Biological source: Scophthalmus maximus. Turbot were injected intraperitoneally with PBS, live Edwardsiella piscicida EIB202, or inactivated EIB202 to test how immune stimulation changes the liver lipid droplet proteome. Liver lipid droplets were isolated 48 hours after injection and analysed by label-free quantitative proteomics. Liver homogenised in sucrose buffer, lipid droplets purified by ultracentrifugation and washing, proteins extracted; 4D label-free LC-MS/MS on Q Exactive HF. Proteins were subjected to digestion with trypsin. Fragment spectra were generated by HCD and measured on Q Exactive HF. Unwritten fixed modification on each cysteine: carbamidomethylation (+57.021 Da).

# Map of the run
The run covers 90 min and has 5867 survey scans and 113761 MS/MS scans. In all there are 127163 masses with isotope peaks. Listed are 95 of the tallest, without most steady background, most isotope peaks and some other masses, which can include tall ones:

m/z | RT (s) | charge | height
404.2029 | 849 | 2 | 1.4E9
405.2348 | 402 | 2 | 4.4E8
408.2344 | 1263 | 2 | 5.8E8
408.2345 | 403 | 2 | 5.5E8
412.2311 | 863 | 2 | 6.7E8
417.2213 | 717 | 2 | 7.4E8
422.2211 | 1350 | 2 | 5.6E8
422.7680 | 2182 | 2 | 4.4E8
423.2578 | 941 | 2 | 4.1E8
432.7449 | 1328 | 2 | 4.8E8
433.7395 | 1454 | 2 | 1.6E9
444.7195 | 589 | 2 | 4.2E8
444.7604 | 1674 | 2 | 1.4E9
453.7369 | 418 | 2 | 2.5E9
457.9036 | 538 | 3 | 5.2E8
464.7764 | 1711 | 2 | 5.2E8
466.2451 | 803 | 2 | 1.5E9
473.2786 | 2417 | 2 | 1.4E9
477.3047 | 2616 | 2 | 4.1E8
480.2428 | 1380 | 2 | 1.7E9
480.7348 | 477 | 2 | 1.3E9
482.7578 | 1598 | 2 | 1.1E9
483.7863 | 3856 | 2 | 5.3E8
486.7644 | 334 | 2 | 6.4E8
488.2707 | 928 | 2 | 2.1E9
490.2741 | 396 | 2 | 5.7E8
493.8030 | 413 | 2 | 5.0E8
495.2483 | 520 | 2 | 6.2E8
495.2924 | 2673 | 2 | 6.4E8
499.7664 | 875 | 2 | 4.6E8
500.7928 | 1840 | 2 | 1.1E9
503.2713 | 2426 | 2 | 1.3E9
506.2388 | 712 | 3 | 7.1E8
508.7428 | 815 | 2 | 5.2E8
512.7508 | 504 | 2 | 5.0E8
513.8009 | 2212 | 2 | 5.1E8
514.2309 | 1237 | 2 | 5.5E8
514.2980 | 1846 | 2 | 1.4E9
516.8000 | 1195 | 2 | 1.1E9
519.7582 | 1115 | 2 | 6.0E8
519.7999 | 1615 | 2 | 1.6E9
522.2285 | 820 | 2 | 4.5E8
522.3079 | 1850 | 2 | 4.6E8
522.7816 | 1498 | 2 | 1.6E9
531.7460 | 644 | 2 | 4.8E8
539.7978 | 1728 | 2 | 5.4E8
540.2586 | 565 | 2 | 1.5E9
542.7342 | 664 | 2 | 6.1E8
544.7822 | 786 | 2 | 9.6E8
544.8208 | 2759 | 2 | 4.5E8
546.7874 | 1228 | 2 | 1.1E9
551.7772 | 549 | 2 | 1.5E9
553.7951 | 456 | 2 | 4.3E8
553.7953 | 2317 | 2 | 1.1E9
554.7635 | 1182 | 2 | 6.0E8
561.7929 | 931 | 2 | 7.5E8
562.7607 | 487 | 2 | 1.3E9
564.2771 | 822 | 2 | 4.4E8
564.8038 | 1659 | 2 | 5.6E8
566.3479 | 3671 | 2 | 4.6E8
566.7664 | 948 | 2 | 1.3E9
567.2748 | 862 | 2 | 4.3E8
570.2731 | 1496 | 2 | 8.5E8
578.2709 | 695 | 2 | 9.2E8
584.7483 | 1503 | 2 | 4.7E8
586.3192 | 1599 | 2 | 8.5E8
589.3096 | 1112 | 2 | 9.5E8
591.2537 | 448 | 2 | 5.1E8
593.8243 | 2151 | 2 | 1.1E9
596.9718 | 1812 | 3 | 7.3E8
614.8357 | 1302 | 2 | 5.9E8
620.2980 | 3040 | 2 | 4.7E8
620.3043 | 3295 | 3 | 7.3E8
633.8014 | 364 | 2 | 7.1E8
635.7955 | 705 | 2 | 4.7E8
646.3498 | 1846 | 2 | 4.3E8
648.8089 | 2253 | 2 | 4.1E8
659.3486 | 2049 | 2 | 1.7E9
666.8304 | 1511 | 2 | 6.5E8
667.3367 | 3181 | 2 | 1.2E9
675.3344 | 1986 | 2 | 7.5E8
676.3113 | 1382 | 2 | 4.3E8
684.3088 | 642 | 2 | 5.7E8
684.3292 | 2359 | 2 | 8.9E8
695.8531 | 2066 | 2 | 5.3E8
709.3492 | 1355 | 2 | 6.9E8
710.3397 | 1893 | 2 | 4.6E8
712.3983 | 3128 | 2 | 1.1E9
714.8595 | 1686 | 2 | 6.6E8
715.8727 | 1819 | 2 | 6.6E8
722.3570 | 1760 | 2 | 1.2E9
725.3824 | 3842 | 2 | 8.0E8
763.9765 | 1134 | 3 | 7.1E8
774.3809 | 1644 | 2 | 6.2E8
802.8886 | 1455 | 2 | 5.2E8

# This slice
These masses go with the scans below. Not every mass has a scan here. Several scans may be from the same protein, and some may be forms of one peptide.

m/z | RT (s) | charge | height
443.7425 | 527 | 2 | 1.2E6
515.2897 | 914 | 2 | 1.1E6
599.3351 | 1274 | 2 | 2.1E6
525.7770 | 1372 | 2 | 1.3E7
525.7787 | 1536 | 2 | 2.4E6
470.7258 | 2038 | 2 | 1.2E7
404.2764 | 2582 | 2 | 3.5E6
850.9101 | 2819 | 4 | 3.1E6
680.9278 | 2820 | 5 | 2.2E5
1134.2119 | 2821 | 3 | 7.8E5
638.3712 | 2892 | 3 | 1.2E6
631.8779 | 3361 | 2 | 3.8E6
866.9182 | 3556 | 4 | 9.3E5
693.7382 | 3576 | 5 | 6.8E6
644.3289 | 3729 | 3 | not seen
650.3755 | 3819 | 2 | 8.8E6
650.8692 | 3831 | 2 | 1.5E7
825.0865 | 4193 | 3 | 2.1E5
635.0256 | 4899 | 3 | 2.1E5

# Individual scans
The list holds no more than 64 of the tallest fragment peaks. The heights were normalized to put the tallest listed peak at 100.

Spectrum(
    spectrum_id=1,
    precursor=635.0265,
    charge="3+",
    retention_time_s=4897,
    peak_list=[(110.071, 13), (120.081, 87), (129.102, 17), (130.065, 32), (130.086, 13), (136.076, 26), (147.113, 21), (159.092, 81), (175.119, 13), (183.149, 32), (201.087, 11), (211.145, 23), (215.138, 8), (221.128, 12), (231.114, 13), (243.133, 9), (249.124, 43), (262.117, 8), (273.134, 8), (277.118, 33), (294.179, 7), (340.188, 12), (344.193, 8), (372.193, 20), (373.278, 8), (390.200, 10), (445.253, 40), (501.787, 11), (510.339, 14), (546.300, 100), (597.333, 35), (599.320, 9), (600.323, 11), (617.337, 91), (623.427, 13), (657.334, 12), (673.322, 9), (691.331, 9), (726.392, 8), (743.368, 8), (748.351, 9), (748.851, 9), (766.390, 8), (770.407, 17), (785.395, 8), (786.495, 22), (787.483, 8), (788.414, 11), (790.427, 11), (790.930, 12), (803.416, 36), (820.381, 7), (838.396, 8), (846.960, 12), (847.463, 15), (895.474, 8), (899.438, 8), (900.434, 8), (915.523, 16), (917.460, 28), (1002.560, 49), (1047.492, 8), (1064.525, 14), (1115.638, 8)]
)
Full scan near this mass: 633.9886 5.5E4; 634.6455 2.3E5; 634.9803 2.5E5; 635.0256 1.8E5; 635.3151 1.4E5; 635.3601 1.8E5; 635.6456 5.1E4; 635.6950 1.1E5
Putative peptide: not identified

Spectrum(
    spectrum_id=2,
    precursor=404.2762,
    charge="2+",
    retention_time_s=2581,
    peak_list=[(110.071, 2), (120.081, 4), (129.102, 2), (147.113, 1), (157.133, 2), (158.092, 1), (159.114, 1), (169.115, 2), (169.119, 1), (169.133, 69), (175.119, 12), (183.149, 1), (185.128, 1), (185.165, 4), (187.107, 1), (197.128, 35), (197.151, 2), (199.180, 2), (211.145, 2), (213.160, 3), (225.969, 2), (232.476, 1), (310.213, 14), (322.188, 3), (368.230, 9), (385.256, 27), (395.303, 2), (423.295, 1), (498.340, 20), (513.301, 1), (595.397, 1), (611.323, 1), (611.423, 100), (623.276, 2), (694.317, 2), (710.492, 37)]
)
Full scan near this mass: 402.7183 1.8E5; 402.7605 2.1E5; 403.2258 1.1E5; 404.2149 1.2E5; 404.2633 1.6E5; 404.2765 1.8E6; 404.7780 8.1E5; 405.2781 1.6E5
Putative peptide: PVLIPLR [75%] / anything else [25%]
Assigned peaks:
* 175.119 = y1
* 385.256 = y3
* 498.340 = y4
* 611.423 = y5
* 710.492 = y6
* 197.128 = b2
* 310.213 = b3
* 423.295 = b4
* 158.092 = y1-NH3
* 368.230 = y3-NH3
* 169.133 = a2
* 395.303 = a4
* 183.149 = int(IP-CO)
* 185.165 = int(VL-CO)
* 211.145 = int(IP)
* 213.160 = int(VL)

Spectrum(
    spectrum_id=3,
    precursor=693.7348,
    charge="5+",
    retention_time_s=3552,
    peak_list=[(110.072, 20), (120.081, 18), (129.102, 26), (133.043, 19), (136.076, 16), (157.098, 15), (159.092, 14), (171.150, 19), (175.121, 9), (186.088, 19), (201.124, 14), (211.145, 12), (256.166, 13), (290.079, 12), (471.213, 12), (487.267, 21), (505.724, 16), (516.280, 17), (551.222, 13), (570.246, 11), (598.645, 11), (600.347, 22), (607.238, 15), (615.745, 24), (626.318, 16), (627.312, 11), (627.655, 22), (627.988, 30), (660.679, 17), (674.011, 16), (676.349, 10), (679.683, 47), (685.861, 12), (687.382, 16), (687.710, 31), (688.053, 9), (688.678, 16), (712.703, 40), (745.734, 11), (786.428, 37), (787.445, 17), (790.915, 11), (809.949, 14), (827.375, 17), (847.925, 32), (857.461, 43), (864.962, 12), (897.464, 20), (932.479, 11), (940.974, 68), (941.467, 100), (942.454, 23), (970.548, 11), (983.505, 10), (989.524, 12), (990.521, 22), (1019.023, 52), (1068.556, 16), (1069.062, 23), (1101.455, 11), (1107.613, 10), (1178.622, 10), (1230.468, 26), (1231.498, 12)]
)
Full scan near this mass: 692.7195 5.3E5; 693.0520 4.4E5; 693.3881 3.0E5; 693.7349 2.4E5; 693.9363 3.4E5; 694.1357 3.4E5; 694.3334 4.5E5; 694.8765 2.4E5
Putative peptide: ANEFHDINCEVVGVSVDSHFTHLAWINTPR [99%]
Assigned peaks:
* 175.121 = y1
* 487.267 = y4
* 600.347 = y5
* 786.428 = y6
* 857.461 = y7
* 970.548 = y8
* 1107.613 = y9
* 847.925 = y14(2+)
* 897.464 = y15(2+)
* 598.645 = y15(3+)
* 940.974 = y16(2+)
* 627.655 = y16(3+)
* 990.521 = y17(2+)
* 660.679 = y17(3+)
* 1019.023 = y18(2+)
* 679.683 = y18(3+)
* 1068.556 = y19(2+)
* 712.703 = y19(3+)
* 745.734 = y20(3+)
* 186.088 = b2
* 827.375 = b7
* 471.213 = b8(2+)
* 1101.455 = b9
* 551.222 = b9(2+)
* 1230.468 = b10
* 615.745 = b10(2+)
* 932.479 = y16-NH3(2+)
* 607.238 = b10-NH3(2+)
* 129.102 = int(VG-CO)
* 157.098 = int(VG)
* 256.166 = int(VVG)
* 290.079 = int(CE)
* 110.072 = Imm-H
* 120.081 = Imm-F
* 133.043 = Imm-C(cam)
* 159.092 = Imm-W
* 627.988 = y16(3+) 13C
* 1069.062 = y19(2+) 13C

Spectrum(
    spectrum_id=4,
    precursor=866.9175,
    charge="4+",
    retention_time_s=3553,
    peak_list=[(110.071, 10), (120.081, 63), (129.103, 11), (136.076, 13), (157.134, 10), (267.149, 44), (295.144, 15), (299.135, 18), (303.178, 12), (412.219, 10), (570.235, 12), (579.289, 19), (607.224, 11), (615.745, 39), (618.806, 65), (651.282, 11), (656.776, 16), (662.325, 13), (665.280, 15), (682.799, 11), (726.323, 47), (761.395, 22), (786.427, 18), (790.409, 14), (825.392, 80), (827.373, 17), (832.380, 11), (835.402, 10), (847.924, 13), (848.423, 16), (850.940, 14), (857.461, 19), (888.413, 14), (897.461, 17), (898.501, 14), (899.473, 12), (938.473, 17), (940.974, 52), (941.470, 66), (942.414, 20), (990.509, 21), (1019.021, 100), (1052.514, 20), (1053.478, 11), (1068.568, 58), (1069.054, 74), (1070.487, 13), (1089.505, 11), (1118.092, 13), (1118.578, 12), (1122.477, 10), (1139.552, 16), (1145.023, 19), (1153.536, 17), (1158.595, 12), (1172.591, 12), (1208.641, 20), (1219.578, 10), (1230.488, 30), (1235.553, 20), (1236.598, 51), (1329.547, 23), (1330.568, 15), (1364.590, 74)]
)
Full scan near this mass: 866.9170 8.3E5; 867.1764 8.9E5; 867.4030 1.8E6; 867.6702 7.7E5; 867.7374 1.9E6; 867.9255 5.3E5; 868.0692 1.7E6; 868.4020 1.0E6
Same neutral mass as scan 3, at another charge and at about the same time. Recurring here: scan 3's y6, y7, y14(2+), y15(2+), y16(2+), y17(2+), y18(2+) and y19(2+).
Putative peptide: ANEFHDINCEVVGVSVDSHFTHLAWINTPR [90%]
Assigned peaks:
* 786.427 = y6
* 857.461 = y7
* 1208.641 = y10
* 790.409 = y13(2+)
* 847.924 = y14(2+)
* 897.461 = y15(2+)
* 940.974 = y16(2+)
* 990.509 = y17(2+)
* 1019.021 = y18(2+)
* 1068.568 = y19(2+)
* 1118.092 = y20(2+)
* 827.373 = b7
* 1230.488 = b10
* 615.745 = b10(2+)
* 1329.547 = b11
* 665.280 = b11(2+)
* 832.380 = b22(3+)
* 607.224 = b10-NH3(2+)
* 656.776 = b11-NH3(2+)
* 110.071 = Imm-H
* 120.081 = Imm-F
* 848.423 = y14(2+) 13C
* 941.470 = y16(2+) 13C
Likely interfering peptide: FFQENDHFGLEPSNIVM[Oxidation]FEQR, charge 3, m/z 867.40; its peaks: b2 295.144, y2 303.178, y4 579.289, y5 726.323, y6 825.392, y7 938.473, y8 1052.514, y9 1139.552, b10 1235.553, y10 1236.598, b11 1364.590

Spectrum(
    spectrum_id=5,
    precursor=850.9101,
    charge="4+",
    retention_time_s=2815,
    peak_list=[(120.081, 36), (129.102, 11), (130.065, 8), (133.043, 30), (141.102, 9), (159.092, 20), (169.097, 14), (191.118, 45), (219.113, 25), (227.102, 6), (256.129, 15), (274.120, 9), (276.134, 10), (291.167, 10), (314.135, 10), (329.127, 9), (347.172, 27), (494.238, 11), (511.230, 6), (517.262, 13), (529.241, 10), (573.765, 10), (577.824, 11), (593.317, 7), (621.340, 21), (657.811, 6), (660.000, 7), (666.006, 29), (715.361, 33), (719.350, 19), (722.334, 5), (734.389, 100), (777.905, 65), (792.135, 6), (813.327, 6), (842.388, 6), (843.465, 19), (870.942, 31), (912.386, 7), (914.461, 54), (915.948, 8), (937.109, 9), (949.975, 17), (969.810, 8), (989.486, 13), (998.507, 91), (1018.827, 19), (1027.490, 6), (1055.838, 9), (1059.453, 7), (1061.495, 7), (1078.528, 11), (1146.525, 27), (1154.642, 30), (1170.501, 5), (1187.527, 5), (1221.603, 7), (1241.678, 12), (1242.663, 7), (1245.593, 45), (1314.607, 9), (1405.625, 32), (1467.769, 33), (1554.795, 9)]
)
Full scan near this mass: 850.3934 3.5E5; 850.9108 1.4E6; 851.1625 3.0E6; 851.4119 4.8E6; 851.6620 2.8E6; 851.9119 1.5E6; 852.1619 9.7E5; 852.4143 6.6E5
Putative peptide: AFQFVETHGEVCPASWSPESPTIKPTPEGSK [99%]
Assigned peaks:
* 291.167 = y3
* 517.262 = y5
* 715.361 = y7
* 843.465 = y8
* 1154.642 = y11
* 577.824 = y11(2+)
* 1241.678 = y12
* 621.340 = y12(2+)
* 1467.769 = y14
* 734.389 = y14(2+)
* 1554.795 = y15
* 777.905 = y15(2+)
* 870.942 = y16(2+)
* 914.461 = y17(2+)
* 949.975 = y18(2+)
* 998.507 = y19(2+)
* 666.006 = y19(3+)
* 1078.528 = y20(2+)
* 719.350 = y20(3+)
* 969.810 = y27(3+)
* 1018.827 = y28(3+)
* 219.113 = b2
* 347.172 = b3
* 494.238 = b4
* 1146.525 = b10
* 573.765 = b10(2+)
* 1245.593 = b11
* 1405.625 = b12
* 129.102 = y1-H2O
* 191.118 = a2
* 141.102 = int(PA-CO)
* 169.097 = int(PA)
* 227.102 = int(PE)
* 256.129 = int(PAS)
* 274.120 = int(SW)
* 276.134 = int(FQ)
* 314.135 = int(SPE)
* 329.127 = int(CPA)
* 529.241 = int(PASWS)
* 120.081 = Imm-F
* 133.043 = Imm-C(cam)
* 159.092 = Imm-W

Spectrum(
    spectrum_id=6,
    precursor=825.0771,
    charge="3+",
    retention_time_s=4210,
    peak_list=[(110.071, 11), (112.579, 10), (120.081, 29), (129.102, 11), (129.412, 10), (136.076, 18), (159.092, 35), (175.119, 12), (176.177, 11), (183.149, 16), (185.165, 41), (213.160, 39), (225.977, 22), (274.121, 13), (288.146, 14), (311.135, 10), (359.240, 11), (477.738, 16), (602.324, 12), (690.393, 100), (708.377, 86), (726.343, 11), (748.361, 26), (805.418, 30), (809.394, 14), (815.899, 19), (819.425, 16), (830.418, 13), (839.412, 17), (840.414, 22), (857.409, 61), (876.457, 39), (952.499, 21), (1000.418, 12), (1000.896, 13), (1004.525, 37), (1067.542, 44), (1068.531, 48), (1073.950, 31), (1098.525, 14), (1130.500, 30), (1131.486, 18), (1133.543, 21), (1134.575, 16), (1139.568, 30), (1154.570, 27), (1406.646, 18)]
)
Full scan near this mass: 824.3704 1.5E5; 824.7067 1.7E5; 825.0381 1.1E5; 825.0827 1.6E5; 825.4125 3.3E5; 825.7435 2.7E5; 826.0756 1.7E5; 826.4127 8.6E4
Putative peptide: MRPASWGAPISWEQADPFASLR [99%]
Assigned peaks:
* 175.119 = y1
* 690.393 = y6
* 805.418 = y7
* 876.457 = y8
* 1004.525 = y9
* 1133.543 = y10
* 1406.646 = y12
* 288.146 = b2
* 857.409 = b8
* 477.738 = b9(2+)
* 1067.542 = b10
* 1154.570 = b11
* 839.412 = b8-H2O
* 726.343 = b13-H2O(2+)
* 120.081 = Imm-F
* 159.092 = Imm-W

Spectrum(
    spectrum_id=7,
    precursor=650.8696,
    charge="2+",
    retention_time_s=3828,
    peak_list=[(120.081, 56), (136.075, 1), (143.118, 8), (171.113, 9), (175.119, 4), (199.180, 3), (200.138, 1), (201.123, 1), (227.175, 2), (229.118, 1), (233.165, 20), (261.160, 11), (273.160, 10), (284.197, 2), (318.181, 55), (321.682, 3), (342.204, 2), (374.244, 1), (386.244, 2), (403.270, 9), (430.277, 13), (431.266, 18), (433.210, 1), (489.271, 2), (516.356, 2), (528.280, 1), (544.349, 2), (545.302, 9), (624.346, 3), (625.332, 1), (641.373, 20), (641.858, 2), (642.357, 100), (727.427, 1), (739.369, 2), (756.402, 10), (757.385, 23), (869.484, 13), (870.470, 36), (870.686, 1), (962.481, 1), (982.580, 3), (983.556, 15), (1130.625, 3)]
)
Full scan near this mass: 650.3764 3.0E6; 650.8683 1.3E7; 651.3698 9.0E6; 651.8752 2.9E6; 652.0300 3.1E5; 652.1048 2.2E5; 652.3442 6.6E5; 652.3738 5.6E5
Putative peptide: GLFIIDPN[Deamidated]GVVR [99%]
Assigned peaks:
* 175.119 = y1
* 430.277 = y4
* 545.302 = y5
* 642.357 = y6
* 321.682 = y6(2+)
* 757.385 = y7
* 870.470 = y8
* 983.556 = y9
* 1130.625 = y10
* 171.113 = b2
* 318.181 = b3
* 431.266 = b4
* 544.349 = b5
* 528.280 = y5-NH3
* 625.332 = y6-NH3
* 739.369 = y7-H2O
* 641.373 = b6-H2O
* 143.118 = a2
* 403.270 = a4
* 516.356 = a5
* 641.858 = p-H2O(2+)
* 199.180 = int(II-CO)
* 201.123 = int(ID-CO)
* 227.175 = int(II)
* 229.118 = int(ID)
* 233.165 = int(LF-CO)
* 261.160 = int(LF)
* 342.204 = int(IID)
* 374.244 = int(LFI)
* 489.271 = int(FIID)
* 120.081 = Imm-F

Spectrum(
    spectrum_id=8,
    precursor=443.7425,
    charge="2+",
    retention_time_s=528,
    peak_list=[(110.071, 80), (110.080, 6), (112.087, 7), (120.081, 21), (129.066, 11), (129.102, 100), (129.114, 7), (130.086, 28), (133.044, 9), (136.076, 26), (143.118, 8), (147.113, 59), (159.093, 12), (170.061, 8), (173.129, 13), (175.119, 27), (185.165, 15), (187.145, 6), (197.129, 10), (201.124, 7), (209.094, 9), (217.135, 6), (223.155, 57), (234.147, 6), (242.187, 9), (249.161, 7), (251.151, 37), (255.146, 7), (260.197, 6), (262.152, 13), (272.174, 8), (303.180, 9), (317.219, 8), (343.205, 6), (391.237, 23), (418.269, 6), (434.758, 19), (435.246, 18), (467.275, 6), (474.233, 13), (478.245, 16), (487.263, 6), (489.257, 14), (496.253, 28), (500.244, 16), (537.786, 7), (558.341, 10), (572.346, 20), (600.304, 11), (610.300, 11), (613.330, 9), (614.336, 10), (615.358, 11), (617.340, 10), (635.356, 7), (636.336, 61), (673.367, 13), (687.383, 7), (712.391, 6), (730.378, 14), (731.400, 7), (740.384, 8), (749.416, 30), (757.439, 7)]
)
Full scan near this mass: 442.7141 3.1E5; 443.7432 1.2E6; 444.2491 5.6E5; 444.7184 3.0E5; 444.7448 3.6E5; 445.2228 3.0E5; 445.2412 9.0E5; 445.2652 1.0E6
Putative peptide: no peptide assigned

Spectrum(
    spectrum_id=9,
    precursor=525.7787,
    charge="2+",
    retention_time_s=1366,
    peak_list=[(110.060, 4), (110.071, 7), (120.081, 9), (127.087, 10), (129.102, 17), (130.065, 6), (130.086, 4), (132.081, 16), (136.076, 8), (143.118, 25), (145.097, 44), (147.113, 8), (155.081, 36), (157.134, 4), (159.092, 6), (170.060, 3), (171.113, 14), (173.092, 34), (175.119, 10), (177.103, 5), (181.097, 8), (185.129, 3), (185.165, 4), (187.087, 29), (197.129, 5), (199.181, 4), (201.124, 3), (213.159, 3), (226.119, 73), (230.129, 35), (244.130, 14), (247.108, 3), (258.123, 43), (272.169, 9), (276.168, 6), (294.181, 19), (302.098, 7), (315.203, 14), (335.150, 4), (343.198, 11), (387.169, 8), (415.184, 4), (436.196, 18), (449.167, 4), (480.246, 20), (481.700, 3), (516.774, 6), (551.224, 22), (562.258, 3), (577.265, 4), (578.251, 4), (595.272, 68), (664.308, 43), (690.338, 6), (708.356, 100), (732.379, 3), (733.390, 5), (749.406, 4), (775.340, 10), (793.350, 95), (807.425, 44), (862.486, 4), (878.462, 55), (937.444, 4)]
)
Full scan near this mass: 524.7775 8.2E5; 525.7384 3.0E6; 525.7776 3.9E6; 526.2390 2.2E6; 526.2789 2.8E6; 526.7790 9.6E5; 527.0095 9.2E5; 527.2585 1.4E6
Putative peptide: ATAVLN[Deamidated]GEFK [99%]
Assigned peaks:
* 147.113 = y1
* 294.181 = y2
* 480.246 = y4
* 595.272 = y5
* 708.356 = y6
* 807.425 = y7
* 878.462 = y8
* 173.092 = b2
* 244.130 = b3
* 343.198 = b4
* 129.102 = y1-H2O
* 130.086 = y1-NH3
* 577.265 = y5-H2O
* 578.251 = y5-NH3
* 155.081 = b2-H2O
* 226.119 = b3-H2O
* 145.097 = a2
* 315.203 = a4
* 516.774 = p-H2O(2+)
* 143.118 = int(AV-CO)
* 171.113 = int(AV)
* 185.165 = int(VL-CO)
* 213.159 = int(VL)
* 302.098 = int(N[Deamidated]GE)
* 415.184 = int(LN[Deamidated]GE)
* 449.167 = int(N[Deamidated]GEF)
* 120.081 = Imm-F

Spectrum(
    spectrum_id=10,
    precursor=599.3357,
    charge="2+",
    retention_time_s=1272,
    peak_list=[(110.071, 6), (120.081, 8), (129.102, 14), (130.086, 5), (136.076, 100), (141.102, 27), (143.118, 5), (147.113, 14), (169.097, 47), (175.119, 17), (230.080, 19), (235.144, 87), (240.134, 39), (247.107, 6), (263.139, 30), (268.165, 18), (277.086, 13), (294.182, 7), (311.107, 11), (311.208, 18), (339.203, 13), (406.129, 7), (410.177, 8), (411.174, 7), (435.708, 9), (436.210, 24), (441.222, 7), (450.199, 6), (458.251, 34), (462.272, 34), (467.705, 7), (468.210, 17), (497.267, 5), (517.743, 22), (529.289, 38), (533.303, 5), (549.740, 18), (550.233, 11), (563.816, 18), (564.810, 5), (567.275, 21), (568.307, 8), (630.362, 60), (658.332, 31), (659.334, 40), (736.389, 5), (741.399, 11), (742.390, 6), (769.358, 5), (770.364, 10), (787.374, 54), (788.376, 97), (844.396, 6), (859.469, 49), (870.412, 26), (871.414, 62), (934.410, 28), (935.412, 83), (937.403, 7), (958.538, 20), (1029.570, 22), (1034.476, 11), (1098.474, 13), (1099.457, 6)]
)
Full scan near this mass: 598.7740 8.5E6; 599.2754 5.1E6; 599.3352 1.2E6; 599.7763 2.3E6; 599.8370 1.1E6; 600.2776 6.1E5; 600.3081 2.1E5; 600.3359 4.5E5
Putative peptide: APAVTQPAPAFK [99%]
Assigned peaks:
* 147.113 = y1
* 294.182 = y2
* 462.272 = y4
* 533.303 = y5
* 630.362 = y6
* 859.469 = y8
* 958.538 = y9
* 1029.570 = y10
* 563.816 = y11(2+)
* 169.097 = b2
* 240.134 = b3
* 339.203 = b4
* 568.307 = b6
* 129.102 = y1-H2O
* 130.086 = y1-NH3
* 741.399 = y7-NH3
* 141.102 = a2
* 311.208 = a4
* 268.165 = int(PAV)
* 120.081 = Imm-F

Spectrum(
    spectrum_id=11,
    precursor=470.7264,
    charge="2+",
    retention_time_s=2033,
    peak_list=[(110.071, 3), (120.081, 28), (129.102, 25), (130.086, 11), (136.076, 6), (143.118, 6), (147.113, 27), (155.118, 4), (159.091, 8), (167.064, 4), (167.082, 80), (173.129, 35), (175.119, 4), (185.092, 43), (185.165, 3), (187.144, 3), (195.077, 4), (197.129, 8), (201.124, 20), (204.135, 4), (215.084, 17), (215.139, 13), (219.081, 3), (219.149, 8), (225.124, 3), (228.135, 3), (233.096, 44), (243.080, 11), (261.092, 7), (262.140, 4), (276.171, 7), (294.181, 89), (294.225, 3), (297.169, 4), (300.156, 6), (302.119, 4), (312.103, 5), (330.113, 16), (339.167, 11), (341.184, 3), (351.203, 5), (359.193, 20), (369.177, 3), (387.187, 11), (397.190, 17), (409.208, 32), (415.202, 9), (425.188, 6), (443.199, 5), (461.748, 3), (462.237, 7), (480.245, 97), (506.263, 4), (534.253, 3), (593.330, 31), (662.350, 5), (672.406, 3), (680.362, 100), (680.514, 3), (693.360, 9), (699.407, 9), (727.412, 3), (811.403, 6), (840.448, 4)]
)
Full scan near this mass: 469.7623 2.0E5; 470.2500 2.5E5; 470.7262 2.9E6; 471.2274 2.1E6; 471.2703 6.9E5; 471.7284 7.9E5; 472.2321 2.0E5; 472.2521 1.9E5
Putative peptide: EMSLADFK [99%]
Assigned peaks:
* 147.113 = y1
* 294.181 = y2
* 409.208 = y3
* 480.245 = y4
* 593.330 = y5
* 297.169 = y5(2+)
* 680.362 = y6
* 811.403 = y7
* 261.092 = b2
* 129.102 = y1-H2O
* 130.086 = y1-NH3
* 276.171 = y2-H2O
* 462.237 = y4-H2O
* 662.350 = y6-H2O
* 243.080 = b2-H2O
* 330.113 = b3-H2O
* 443.199 = b4-H2O
* 233.096 = a2
* 173.129 = int(SL-CO)
* 201.124 = int(SL)
* 219.081 = int(MS)
* 300.156 = int(LAD)
* 387.187 = int(SLAD)
* 120.081 = Imm-F

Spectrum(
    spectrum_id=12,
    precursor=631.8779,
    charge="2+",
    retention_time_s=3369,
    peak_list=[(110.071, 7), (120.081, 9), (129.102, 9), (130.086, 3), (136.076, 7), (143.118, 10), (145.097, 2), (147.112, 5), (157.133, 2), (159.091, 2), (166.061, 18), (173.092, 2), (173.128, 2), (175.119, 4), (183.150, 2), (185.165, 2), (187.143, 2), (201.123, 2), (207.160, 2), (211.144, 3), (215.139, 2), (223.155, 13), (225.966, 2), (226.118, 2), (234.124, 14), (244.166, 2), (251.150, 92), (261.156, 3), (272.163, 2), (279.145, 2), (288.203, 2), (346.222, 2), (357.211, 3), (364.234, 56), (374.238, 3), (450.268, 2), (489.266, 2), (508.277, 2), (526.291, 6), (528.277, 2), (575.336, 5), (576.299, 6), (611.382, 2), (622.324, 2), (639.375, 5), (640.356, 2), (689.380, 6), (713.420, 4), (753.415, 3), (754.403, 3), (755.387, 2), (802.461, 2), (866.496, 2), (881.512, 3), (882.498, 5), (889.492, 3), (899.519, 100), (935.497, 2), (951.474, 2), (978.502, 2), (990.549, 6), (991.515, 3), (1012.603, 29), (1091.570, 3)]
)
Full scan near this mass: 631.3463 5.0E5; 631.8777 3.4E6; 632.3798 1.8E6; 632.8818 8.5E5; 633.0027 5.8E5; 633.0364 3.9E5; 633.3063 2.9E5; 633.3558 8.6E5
Putative peptide: IHIPLLSDLNK [99%]
Assigned peaks:
* 147.112 = y1
* 261.156 = y2
* 374.238 = y3
* 489.266 = y4
* 576.299 = y5
* 689.380 = y6
* 802.461 = y7
* 899.519 = y8
* 450.268 = y8(2+)
* 1012.603 = y9
* 575.336 = y10(2+)
* 251.150 = b2
* 364.234 = b3
* 129.102 = y1-H2O
* 130.086 = y1-NH3
* 357.211 = y3-NH3
* 881.512 = y8-H2O
* 882.498 = y8-NH3
* 346.222 = b3-H2O
* 223.155 = a2
* 173.128 = int(LS-CO)
* 183.150 = int(IP-CO)
* 201.123 = int(LS)
* 211.144 = int(IP)
* 639.375 = int(PLLSDL)
* 110.071 = Imm-H

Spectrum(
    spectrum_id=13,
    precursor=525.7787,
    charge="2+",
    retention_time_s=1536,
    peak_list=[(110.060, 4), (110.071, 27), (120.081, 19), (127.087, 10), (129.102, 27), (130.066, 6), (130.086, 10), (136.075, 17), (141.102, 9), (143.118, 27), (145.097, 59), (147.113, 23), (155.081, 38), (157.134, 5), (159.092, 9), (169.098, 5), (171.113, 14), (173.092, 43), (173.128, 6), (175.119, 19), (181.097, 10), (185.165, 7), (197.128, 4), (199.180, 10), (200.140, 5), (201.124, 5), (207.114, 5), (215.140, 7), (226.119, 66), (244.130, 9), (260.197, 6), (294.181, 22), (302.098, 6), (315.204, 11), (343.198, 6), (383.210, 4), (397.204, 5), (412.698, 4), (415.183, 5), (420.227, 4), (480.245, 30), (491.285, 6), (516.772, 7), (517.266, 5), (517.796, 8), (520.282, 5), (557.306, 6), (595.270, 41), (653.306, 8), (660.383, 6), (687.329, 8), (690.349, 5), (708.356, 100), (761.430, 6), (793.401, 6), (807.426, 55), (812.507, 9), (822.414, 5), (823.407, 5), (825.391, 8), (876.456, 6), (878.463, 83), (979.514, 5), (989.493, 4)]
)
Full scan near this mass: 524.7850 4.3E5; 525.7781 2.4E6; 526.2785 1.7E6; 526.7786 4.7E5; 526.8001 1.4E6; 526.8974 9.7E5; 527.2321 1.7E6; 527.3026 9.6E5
Same precursor as scan 9, but 3 min later. The peaks in common include that scan's b4, y1, y2, y4, y5, y6, y7 and y8.
Putative peptide: ATAVLN[Deamidated]GEFK [99%]
Assigned peaks:
* 147.113 = y1
* 294.181 = y2
* 480.245 = y4
* 595.270 = y5
* 708.356 = y6
* 807.426 = y7
* 878.463 = y8
* 979.514 = y9
* 173.092 = b2
* 244.130 = b3
* 343.198 = b4
* 129.102 = y1-H2O
* 130.086 = y1-NH3
* 690.349 = y6-H2O
* 155.081 = b2-H2O
* 226.119 = b3-H2O
* 145.097 = a2
* 315.204 = a4
* 516.772 = p-H2O(2+)
* 517.266 = p-NH3(2+)
* 143.118 = int(AV-CO)
* 171.113 = int(AV)
* 302.098 = int(N[Deamidated]GE)
* 415.183 = int(LN[Deamidated]GE)
* 120.081 = Imm-F

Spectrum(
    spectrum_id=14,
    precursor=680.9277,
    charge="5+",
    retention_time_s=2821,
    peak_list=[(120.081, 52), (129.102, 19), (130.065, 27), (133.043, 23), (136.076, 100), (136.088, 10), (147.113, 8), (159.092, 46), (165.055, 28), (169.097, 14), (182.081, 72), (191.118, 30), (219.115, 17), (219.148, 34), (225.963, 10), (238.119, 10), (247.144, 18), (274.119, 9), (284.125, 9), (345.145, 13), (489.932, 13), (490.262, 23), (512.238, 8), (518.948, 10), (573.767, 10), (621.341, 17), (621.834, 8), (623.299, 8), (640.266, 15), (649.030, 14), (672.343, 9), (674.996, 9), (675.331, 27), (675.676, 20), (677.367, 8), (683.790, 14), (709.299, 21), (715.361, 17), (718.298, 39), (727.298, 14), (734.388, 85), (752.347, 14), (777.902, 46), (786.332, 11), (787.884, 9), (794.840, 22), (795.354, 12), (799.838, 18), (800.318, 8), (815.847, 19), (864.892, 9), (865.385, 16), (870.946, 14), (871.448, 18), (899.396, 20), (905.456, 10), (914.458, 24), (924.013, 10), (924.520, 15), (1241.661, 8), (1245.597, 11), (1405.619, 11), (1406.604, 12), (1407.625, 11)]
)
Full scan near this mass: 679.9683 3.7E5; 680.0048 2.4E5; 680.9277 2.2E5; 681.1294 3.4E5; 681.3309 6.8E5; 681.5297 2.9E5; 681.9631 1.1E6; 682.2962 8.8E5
Same neutral mass as scan 5, in a different charge state and at about the same time. Recurring here: that scan's b12, y7, y12, y12(2+), y14(2+), y15(2+), y16(2+) and y17(2+).
Putative peptide: AFQFVETHGEVCPASWSPESPTIKPTPEGSK [90%]
Assigned peaks:
* 147.113 = y1
* 715.361 = y7
* 1241.661 = y12
* 621.341 = y12(2+)
* 734.388 = y14(2+)
* 489.932 = y14(3+)
* 777.902 = y15(2+)
* 870.946 = y16(2+)
* 914.458 = y17(2+)
* 219.115 = b2
* 573.767 = b10(2+)
* 1245.597 = b11
* 623.299 = b11(2+)
* 1405.619 = b12
* 129.102 = y1-H2O
* 905.456 = y17-H2O(2+)
* 191.118 = a2
* 284.125 = int(PEG)
* 512.238 = int(PESPT)
* 120.081 = Imm-F
* 133.043 = Imm-C(cam)
* 159.092 = Imm-W
* 871.448 = y16(2+) 13C

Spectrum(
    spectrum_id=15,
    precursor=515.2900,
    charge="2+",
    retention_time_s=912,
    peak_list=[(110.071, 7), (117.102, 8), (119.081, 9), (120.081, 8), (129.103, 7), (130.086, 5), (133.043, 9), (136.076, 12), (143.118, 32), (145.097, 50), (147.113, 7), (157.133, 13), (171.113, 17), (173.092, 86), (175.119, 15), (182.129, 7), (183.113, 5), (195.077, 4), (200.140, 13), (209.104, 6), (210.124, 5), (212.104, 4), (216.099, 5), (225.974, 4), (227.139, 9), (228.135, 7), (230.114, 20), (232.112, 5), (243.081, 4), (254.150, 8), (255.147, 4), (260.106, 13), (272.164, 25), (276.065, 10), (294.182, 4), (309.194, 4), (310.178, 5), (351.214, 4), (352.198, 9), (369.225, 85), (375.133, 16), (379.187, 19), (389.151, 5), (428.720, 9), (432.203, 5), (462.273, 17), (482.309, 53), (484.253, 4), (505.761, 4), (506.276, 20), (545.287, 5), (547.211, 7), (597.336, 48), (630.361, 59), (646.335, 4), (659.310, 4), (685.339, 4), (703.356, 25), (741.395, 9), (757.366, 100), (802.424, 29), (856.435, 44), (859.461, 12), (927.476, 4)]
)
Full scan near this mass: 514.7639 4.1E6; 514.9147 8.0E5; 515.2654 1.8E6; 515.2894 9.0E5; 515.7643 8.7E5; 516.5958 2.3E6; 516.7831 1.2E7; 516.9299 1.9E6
Relative to scan 10, this peptide measures about 168.09 Da lighter. The peaks in common include scan 10's y1, y2, y4, y6 and y8. Shifted by that mass: scan 10's b4 to 171.113 (b2 here).
Putative peptide: AVTQPAPAFK [99%]
Assigned peaks:
* 147.113 = y1
* 294.182 = y2
* 462.273 = y4
* 630.361 = y6
* 859.461 = y8
* 171.113 = b2
* 272.164 = b3
* 129.103 = y1-H2O
* 130.086 = y1-NH3
* 741.395 = y7-NH3
* 254.150 = b3-H2O
* 143.118 = a2
* 484.253 = int(PAPAF)
* 120.081 = Imm-F

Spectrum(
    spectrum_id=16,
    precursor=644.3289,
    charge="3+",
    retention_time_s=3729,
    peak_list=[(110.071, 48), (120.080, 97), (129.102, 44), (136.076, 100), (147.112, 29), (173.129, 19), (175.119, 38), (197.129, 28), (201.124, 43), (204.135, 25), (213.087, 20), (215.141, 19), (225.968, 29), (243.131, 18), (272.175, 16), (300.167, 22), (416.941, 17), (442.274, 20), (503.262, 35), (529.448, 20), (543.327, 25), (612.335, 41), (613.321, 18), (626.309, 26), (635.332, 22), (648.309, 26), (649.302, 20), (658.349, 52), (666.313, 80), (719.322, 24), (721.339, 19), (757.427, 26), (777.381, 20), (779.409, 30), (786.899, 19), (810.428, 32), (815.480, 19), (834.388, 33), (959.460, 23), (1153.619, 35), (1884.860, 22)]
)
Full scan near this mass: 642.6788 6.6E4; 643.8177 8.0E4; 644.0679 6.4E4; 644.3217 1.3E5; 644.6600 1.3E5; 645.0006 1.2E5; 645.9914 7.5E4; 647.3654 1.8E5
Putative peptide: DIFEHGFLSQVDTGIPR [90%]
Assigned peaks:
* 175.119 = y1
* 272.175 = y2
* 442.274 = y4
* 543.327 = y5
* 658.349 = y6
* 757.427 = y7
* 959.460 = b8
* 201.124 = a2
* 110.071 = Imm-H
* 120.080 = Imm-F

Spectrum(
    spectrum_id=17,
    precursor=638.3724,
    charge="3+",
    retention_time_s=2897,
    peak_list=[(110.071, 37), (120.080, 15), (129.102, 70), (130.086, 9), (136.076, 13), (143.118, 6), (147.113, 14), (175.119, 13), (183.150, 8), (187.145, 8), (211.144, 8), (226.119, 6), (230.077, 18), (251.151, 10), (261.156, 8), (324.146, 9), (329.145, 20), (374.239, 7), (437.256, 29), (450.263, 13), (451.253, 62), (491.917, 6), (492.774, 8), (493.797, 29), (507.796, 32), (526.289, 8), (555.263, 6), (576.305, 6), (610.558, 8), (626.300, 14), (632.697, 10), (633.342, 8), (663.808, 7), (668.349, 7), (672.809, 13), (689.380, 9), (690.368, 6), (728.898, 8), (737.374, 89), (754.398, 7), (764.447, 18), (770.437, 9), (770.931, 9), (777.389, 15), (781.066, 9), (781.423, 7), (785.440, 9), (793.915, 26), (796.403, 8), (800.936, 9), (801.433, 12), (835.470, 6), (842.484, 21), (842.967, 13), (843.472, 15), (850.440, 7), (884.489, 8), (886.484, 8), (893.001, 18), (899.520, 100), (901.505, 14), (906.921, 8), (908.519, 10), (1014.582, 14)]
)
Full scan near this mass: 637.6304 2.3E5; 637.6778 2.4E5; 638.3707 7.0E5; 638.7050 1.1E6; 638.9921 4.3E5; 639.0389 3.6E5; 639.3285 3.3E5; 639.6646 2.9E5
Against scan 12, the neutral mass is about 650.35 Da heavier. Recurring here: scan 12's y1, y2, y3, y5, y6, y8 and y8(2+). Shifted by that mass: that scan's b2 to 901.505 (b9 here), b3 to 1014.582 (b10 here).
Putative peptide: KTGGLGHIHIPLLSDLNK [99%]
Assigned peaks:
* 147.113 = y1
* 261.156 = y2
* 374.239 = y3
* 576.305 = y5
* 689.380 = y6
* 899.520 = y8
* 450.263 = y8(2+)
* 842.484 = y16(2+)
* 893.001 = y17(2+)
* 764.447 = b8
* 901.505 = b9
* 451.253 = b9(2+)
* 1014.582 = b10
* 507.796 = b10(2+)
* 770.437 = b15(2+)
* 129.102 = y1-H2O
* 130.086 = y1-NH3
* 785.440 = y7-NH3
* 633.342 = b7-H2O
* 632.697 = p-NH3(3+)
* 183.150 = int(IP-CO)
* 211.144 = int(IP)
* 251.151 = int(HI)
* 526.289 = int(PLLSD)
* 110.071 = Imm-H

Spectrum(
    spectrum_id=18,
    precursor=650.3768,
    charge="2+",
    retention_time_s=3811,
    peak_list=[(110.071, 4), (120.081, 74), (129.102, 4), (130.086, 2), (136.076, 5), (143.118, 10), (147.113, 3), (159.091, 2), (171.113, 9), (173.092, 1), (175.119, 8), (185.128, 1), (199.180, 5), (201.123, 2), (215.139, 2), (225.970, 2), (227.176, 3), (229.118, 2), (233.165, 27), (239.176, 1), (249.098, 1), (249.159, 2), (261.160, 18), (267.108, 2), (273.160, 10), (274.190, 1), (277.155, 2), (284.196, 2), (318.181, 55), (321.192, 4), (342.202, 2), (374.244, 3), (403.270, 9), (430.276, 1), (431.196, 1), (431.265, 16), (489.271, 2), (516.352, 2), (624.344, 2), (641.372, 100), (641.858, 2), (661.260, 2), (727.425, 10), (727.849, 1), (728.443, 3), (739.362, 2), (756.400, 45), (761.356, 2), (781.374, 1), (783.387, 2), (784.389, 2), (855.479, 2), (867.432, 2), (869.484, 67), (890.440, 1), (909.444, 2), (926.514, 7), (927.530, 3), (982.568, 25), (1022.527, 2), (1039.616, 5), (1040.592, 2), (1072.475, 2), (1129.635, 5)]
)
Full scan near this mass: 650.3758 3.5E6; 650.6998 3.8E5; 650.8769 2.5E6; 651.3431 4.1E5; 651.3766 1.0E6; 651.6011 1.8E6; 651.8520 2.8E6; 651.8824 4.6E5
Against scan 7, this peptide measures about 0.99 Da lighter. Recurring here: scan 7's b2, b3, b4, y1 and y4. Moved by the same mass, divided by the ion's charge: that scan's y6 to 641.372, y6(2+) to 321.192, y7 to 756.400, y8 to 869.484, y9 to 982.568.
Putative peptide: GLFIIDPNGVVR [99%]
Assigned peaks:
* 175.119 = y1
* 274.190 = y2
* 430.276 = y4
* 641.372 = y6
* 321.192 = y6(2+)
* 756.400 = y7
* 869.484 = y8
* 982.568 = y9
* 1129.635 = y10
* 171.113 = b2
* 318.181 = b3
* 431.265 = b4
* 624.344 = y6-NH3
* 143.118 = a2
* 403.270 = a4
* 641.858 = p-NH3(2+)
* 199.180 = int(II-CO)
* 201.123 = int(ID-CO)
* 227.176 = int(II)
* 229.118 = int(ID)
* 233.165 = int(LF-CO)
* 261.160 = int(LF)
* 342.202 = int(IID)
* 374.244 = int(LFI)
* 489.271 = int(FIID)
* 120.081 = Imm-F

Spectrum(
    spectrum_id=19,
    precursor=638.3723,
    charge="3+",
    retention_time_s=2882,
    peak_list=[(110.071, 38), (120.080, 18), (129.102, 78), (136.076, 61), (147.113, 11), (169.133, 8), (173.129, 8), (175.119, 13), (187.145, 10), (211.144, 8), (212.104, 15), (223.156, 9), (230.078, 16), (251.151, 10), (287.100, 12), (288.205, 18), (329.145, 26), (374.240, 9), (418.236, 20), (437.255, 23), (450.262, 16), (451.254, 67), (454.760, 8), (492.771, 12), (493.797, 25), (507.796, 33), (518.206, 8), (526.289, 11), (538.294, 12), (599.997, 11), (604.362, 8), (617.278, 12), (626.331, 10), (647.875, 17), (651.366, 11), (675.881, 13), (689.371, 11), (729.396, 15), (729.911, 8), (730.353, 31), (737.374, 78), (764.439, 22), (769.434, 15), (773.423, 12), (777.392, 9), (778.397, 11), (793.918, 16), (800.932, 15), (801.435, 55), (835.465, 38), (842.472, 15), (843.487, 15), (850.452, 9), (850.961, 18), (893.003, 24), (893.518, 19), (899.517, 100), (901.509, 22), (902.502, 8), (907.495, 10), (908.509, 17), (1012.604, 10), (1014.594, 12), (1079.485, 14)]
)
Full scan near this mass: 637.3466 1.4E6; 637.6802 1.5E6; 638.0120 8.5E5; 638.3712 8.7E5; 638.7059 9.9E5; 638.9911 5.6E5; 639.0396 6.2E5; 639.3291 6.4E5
The same precursor as scan 17 and at about the same time. Shared peaks include that scan's b10(2+), y1, y3, y6, y8, y8(2+), y16(2+) and y17(2+).
Putative peptide: KTGGLGHIHIPLLSDLNK [99%]
Assigned peaks:
* 147.113 = y1
* 374.240 = y3
* 689.371 = y6
* 899.517 = y8
* 450.262 = y8(2+)
* 1012.604 = y9
* 842.472 = y16(2+)
* 893.003 = y17(2+)
* 651.366 = b7
* 764.439 = b8
* 901.509 = b9
* 451.254 = b9(2+)
* 1014.594 = b10
* 507.796 = b10(2+)
* 129.102 = y1-H2O
* 604.362 = b12-NH3(2+)
* 526.289 = int(PLLSD)
* 110.071 = Imm-H
Likely interfering peptide: MRDDVIYADPSIYSLR, charge 3, m/z 638.65; its peaks: y1 175.119, y2 288.205, b4 518.206, b6 730.353, y7 835.465, b9 1079.485

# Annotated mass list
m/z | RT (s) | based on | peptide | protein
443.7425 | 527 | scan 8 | unassigned | -
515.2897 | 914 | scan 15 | AVTQPAPAFK | prdx3
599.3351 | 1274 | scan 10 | APAVTQPAPAFK | prdx3
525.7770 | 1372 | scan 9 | ATAVLN[Deamidated]GEFK | prdx3
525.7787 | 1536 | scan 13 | ATAVLN[Deamidated]GEFK | prdx3
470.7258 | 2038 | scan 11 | EMSLADFK | prdx3
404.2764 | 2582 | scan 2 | PVLIPLR (uncertain) | -
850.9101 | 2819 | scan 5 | AFQFVETHGEVCPASWSPESPTIKPTPEGSK | prdx3
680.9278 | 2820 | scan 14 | AFQFVETHGEVCPASWSPESPTIKPTPEGSK | prdx3
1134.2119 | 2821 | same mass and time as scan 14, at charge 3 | AFQFVETHGEVCPASWSPESPTIKPTPEGSK | prdx3
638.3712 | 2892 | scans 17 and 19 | KTGGLGHIHIPLLSDLNK | prdx3
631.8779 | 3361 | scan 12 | IHIPLLSDLNK | prdx3
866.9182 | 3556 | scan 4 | ANEFHDINCEVVGVSVDSHFTHLAWINTPR | prdx3
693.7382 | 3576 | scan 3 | ANEFHDINCEVVGVSVDSHFTHLAWINTPR | prdx3
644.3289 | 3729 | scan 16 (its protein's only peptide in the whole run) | DIFEHGFLSQVDTGIPR | TBC domain-containing protein kinase-like protein (A0A6A4SX70) (rests on one peptide)
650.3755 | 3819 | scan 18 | GLFIIDPNGVVR | prdx3
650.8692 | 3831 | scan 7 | GLFIIDPN[Deamidated]GVVR | prdx3
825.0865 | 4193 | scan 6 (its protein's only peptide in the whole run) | MRPASWGAPISWEQADPFASLR | mfsd14a2 (rests on one peptide)
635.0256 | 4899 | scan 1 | unassigned | -

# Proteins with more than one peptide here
- Scans 3, 4, 5, 7, 9, 10, 11, 12, 13, 14, 15, 17, 18 and 19: 9 peptides of Thioredoxin-dependent peroxide reductase, mitochondrial (prdx3, A0A2U9CE55). These scans cover residues 55-84, 112-159, 178-189 and 211-241 of its 248 residues.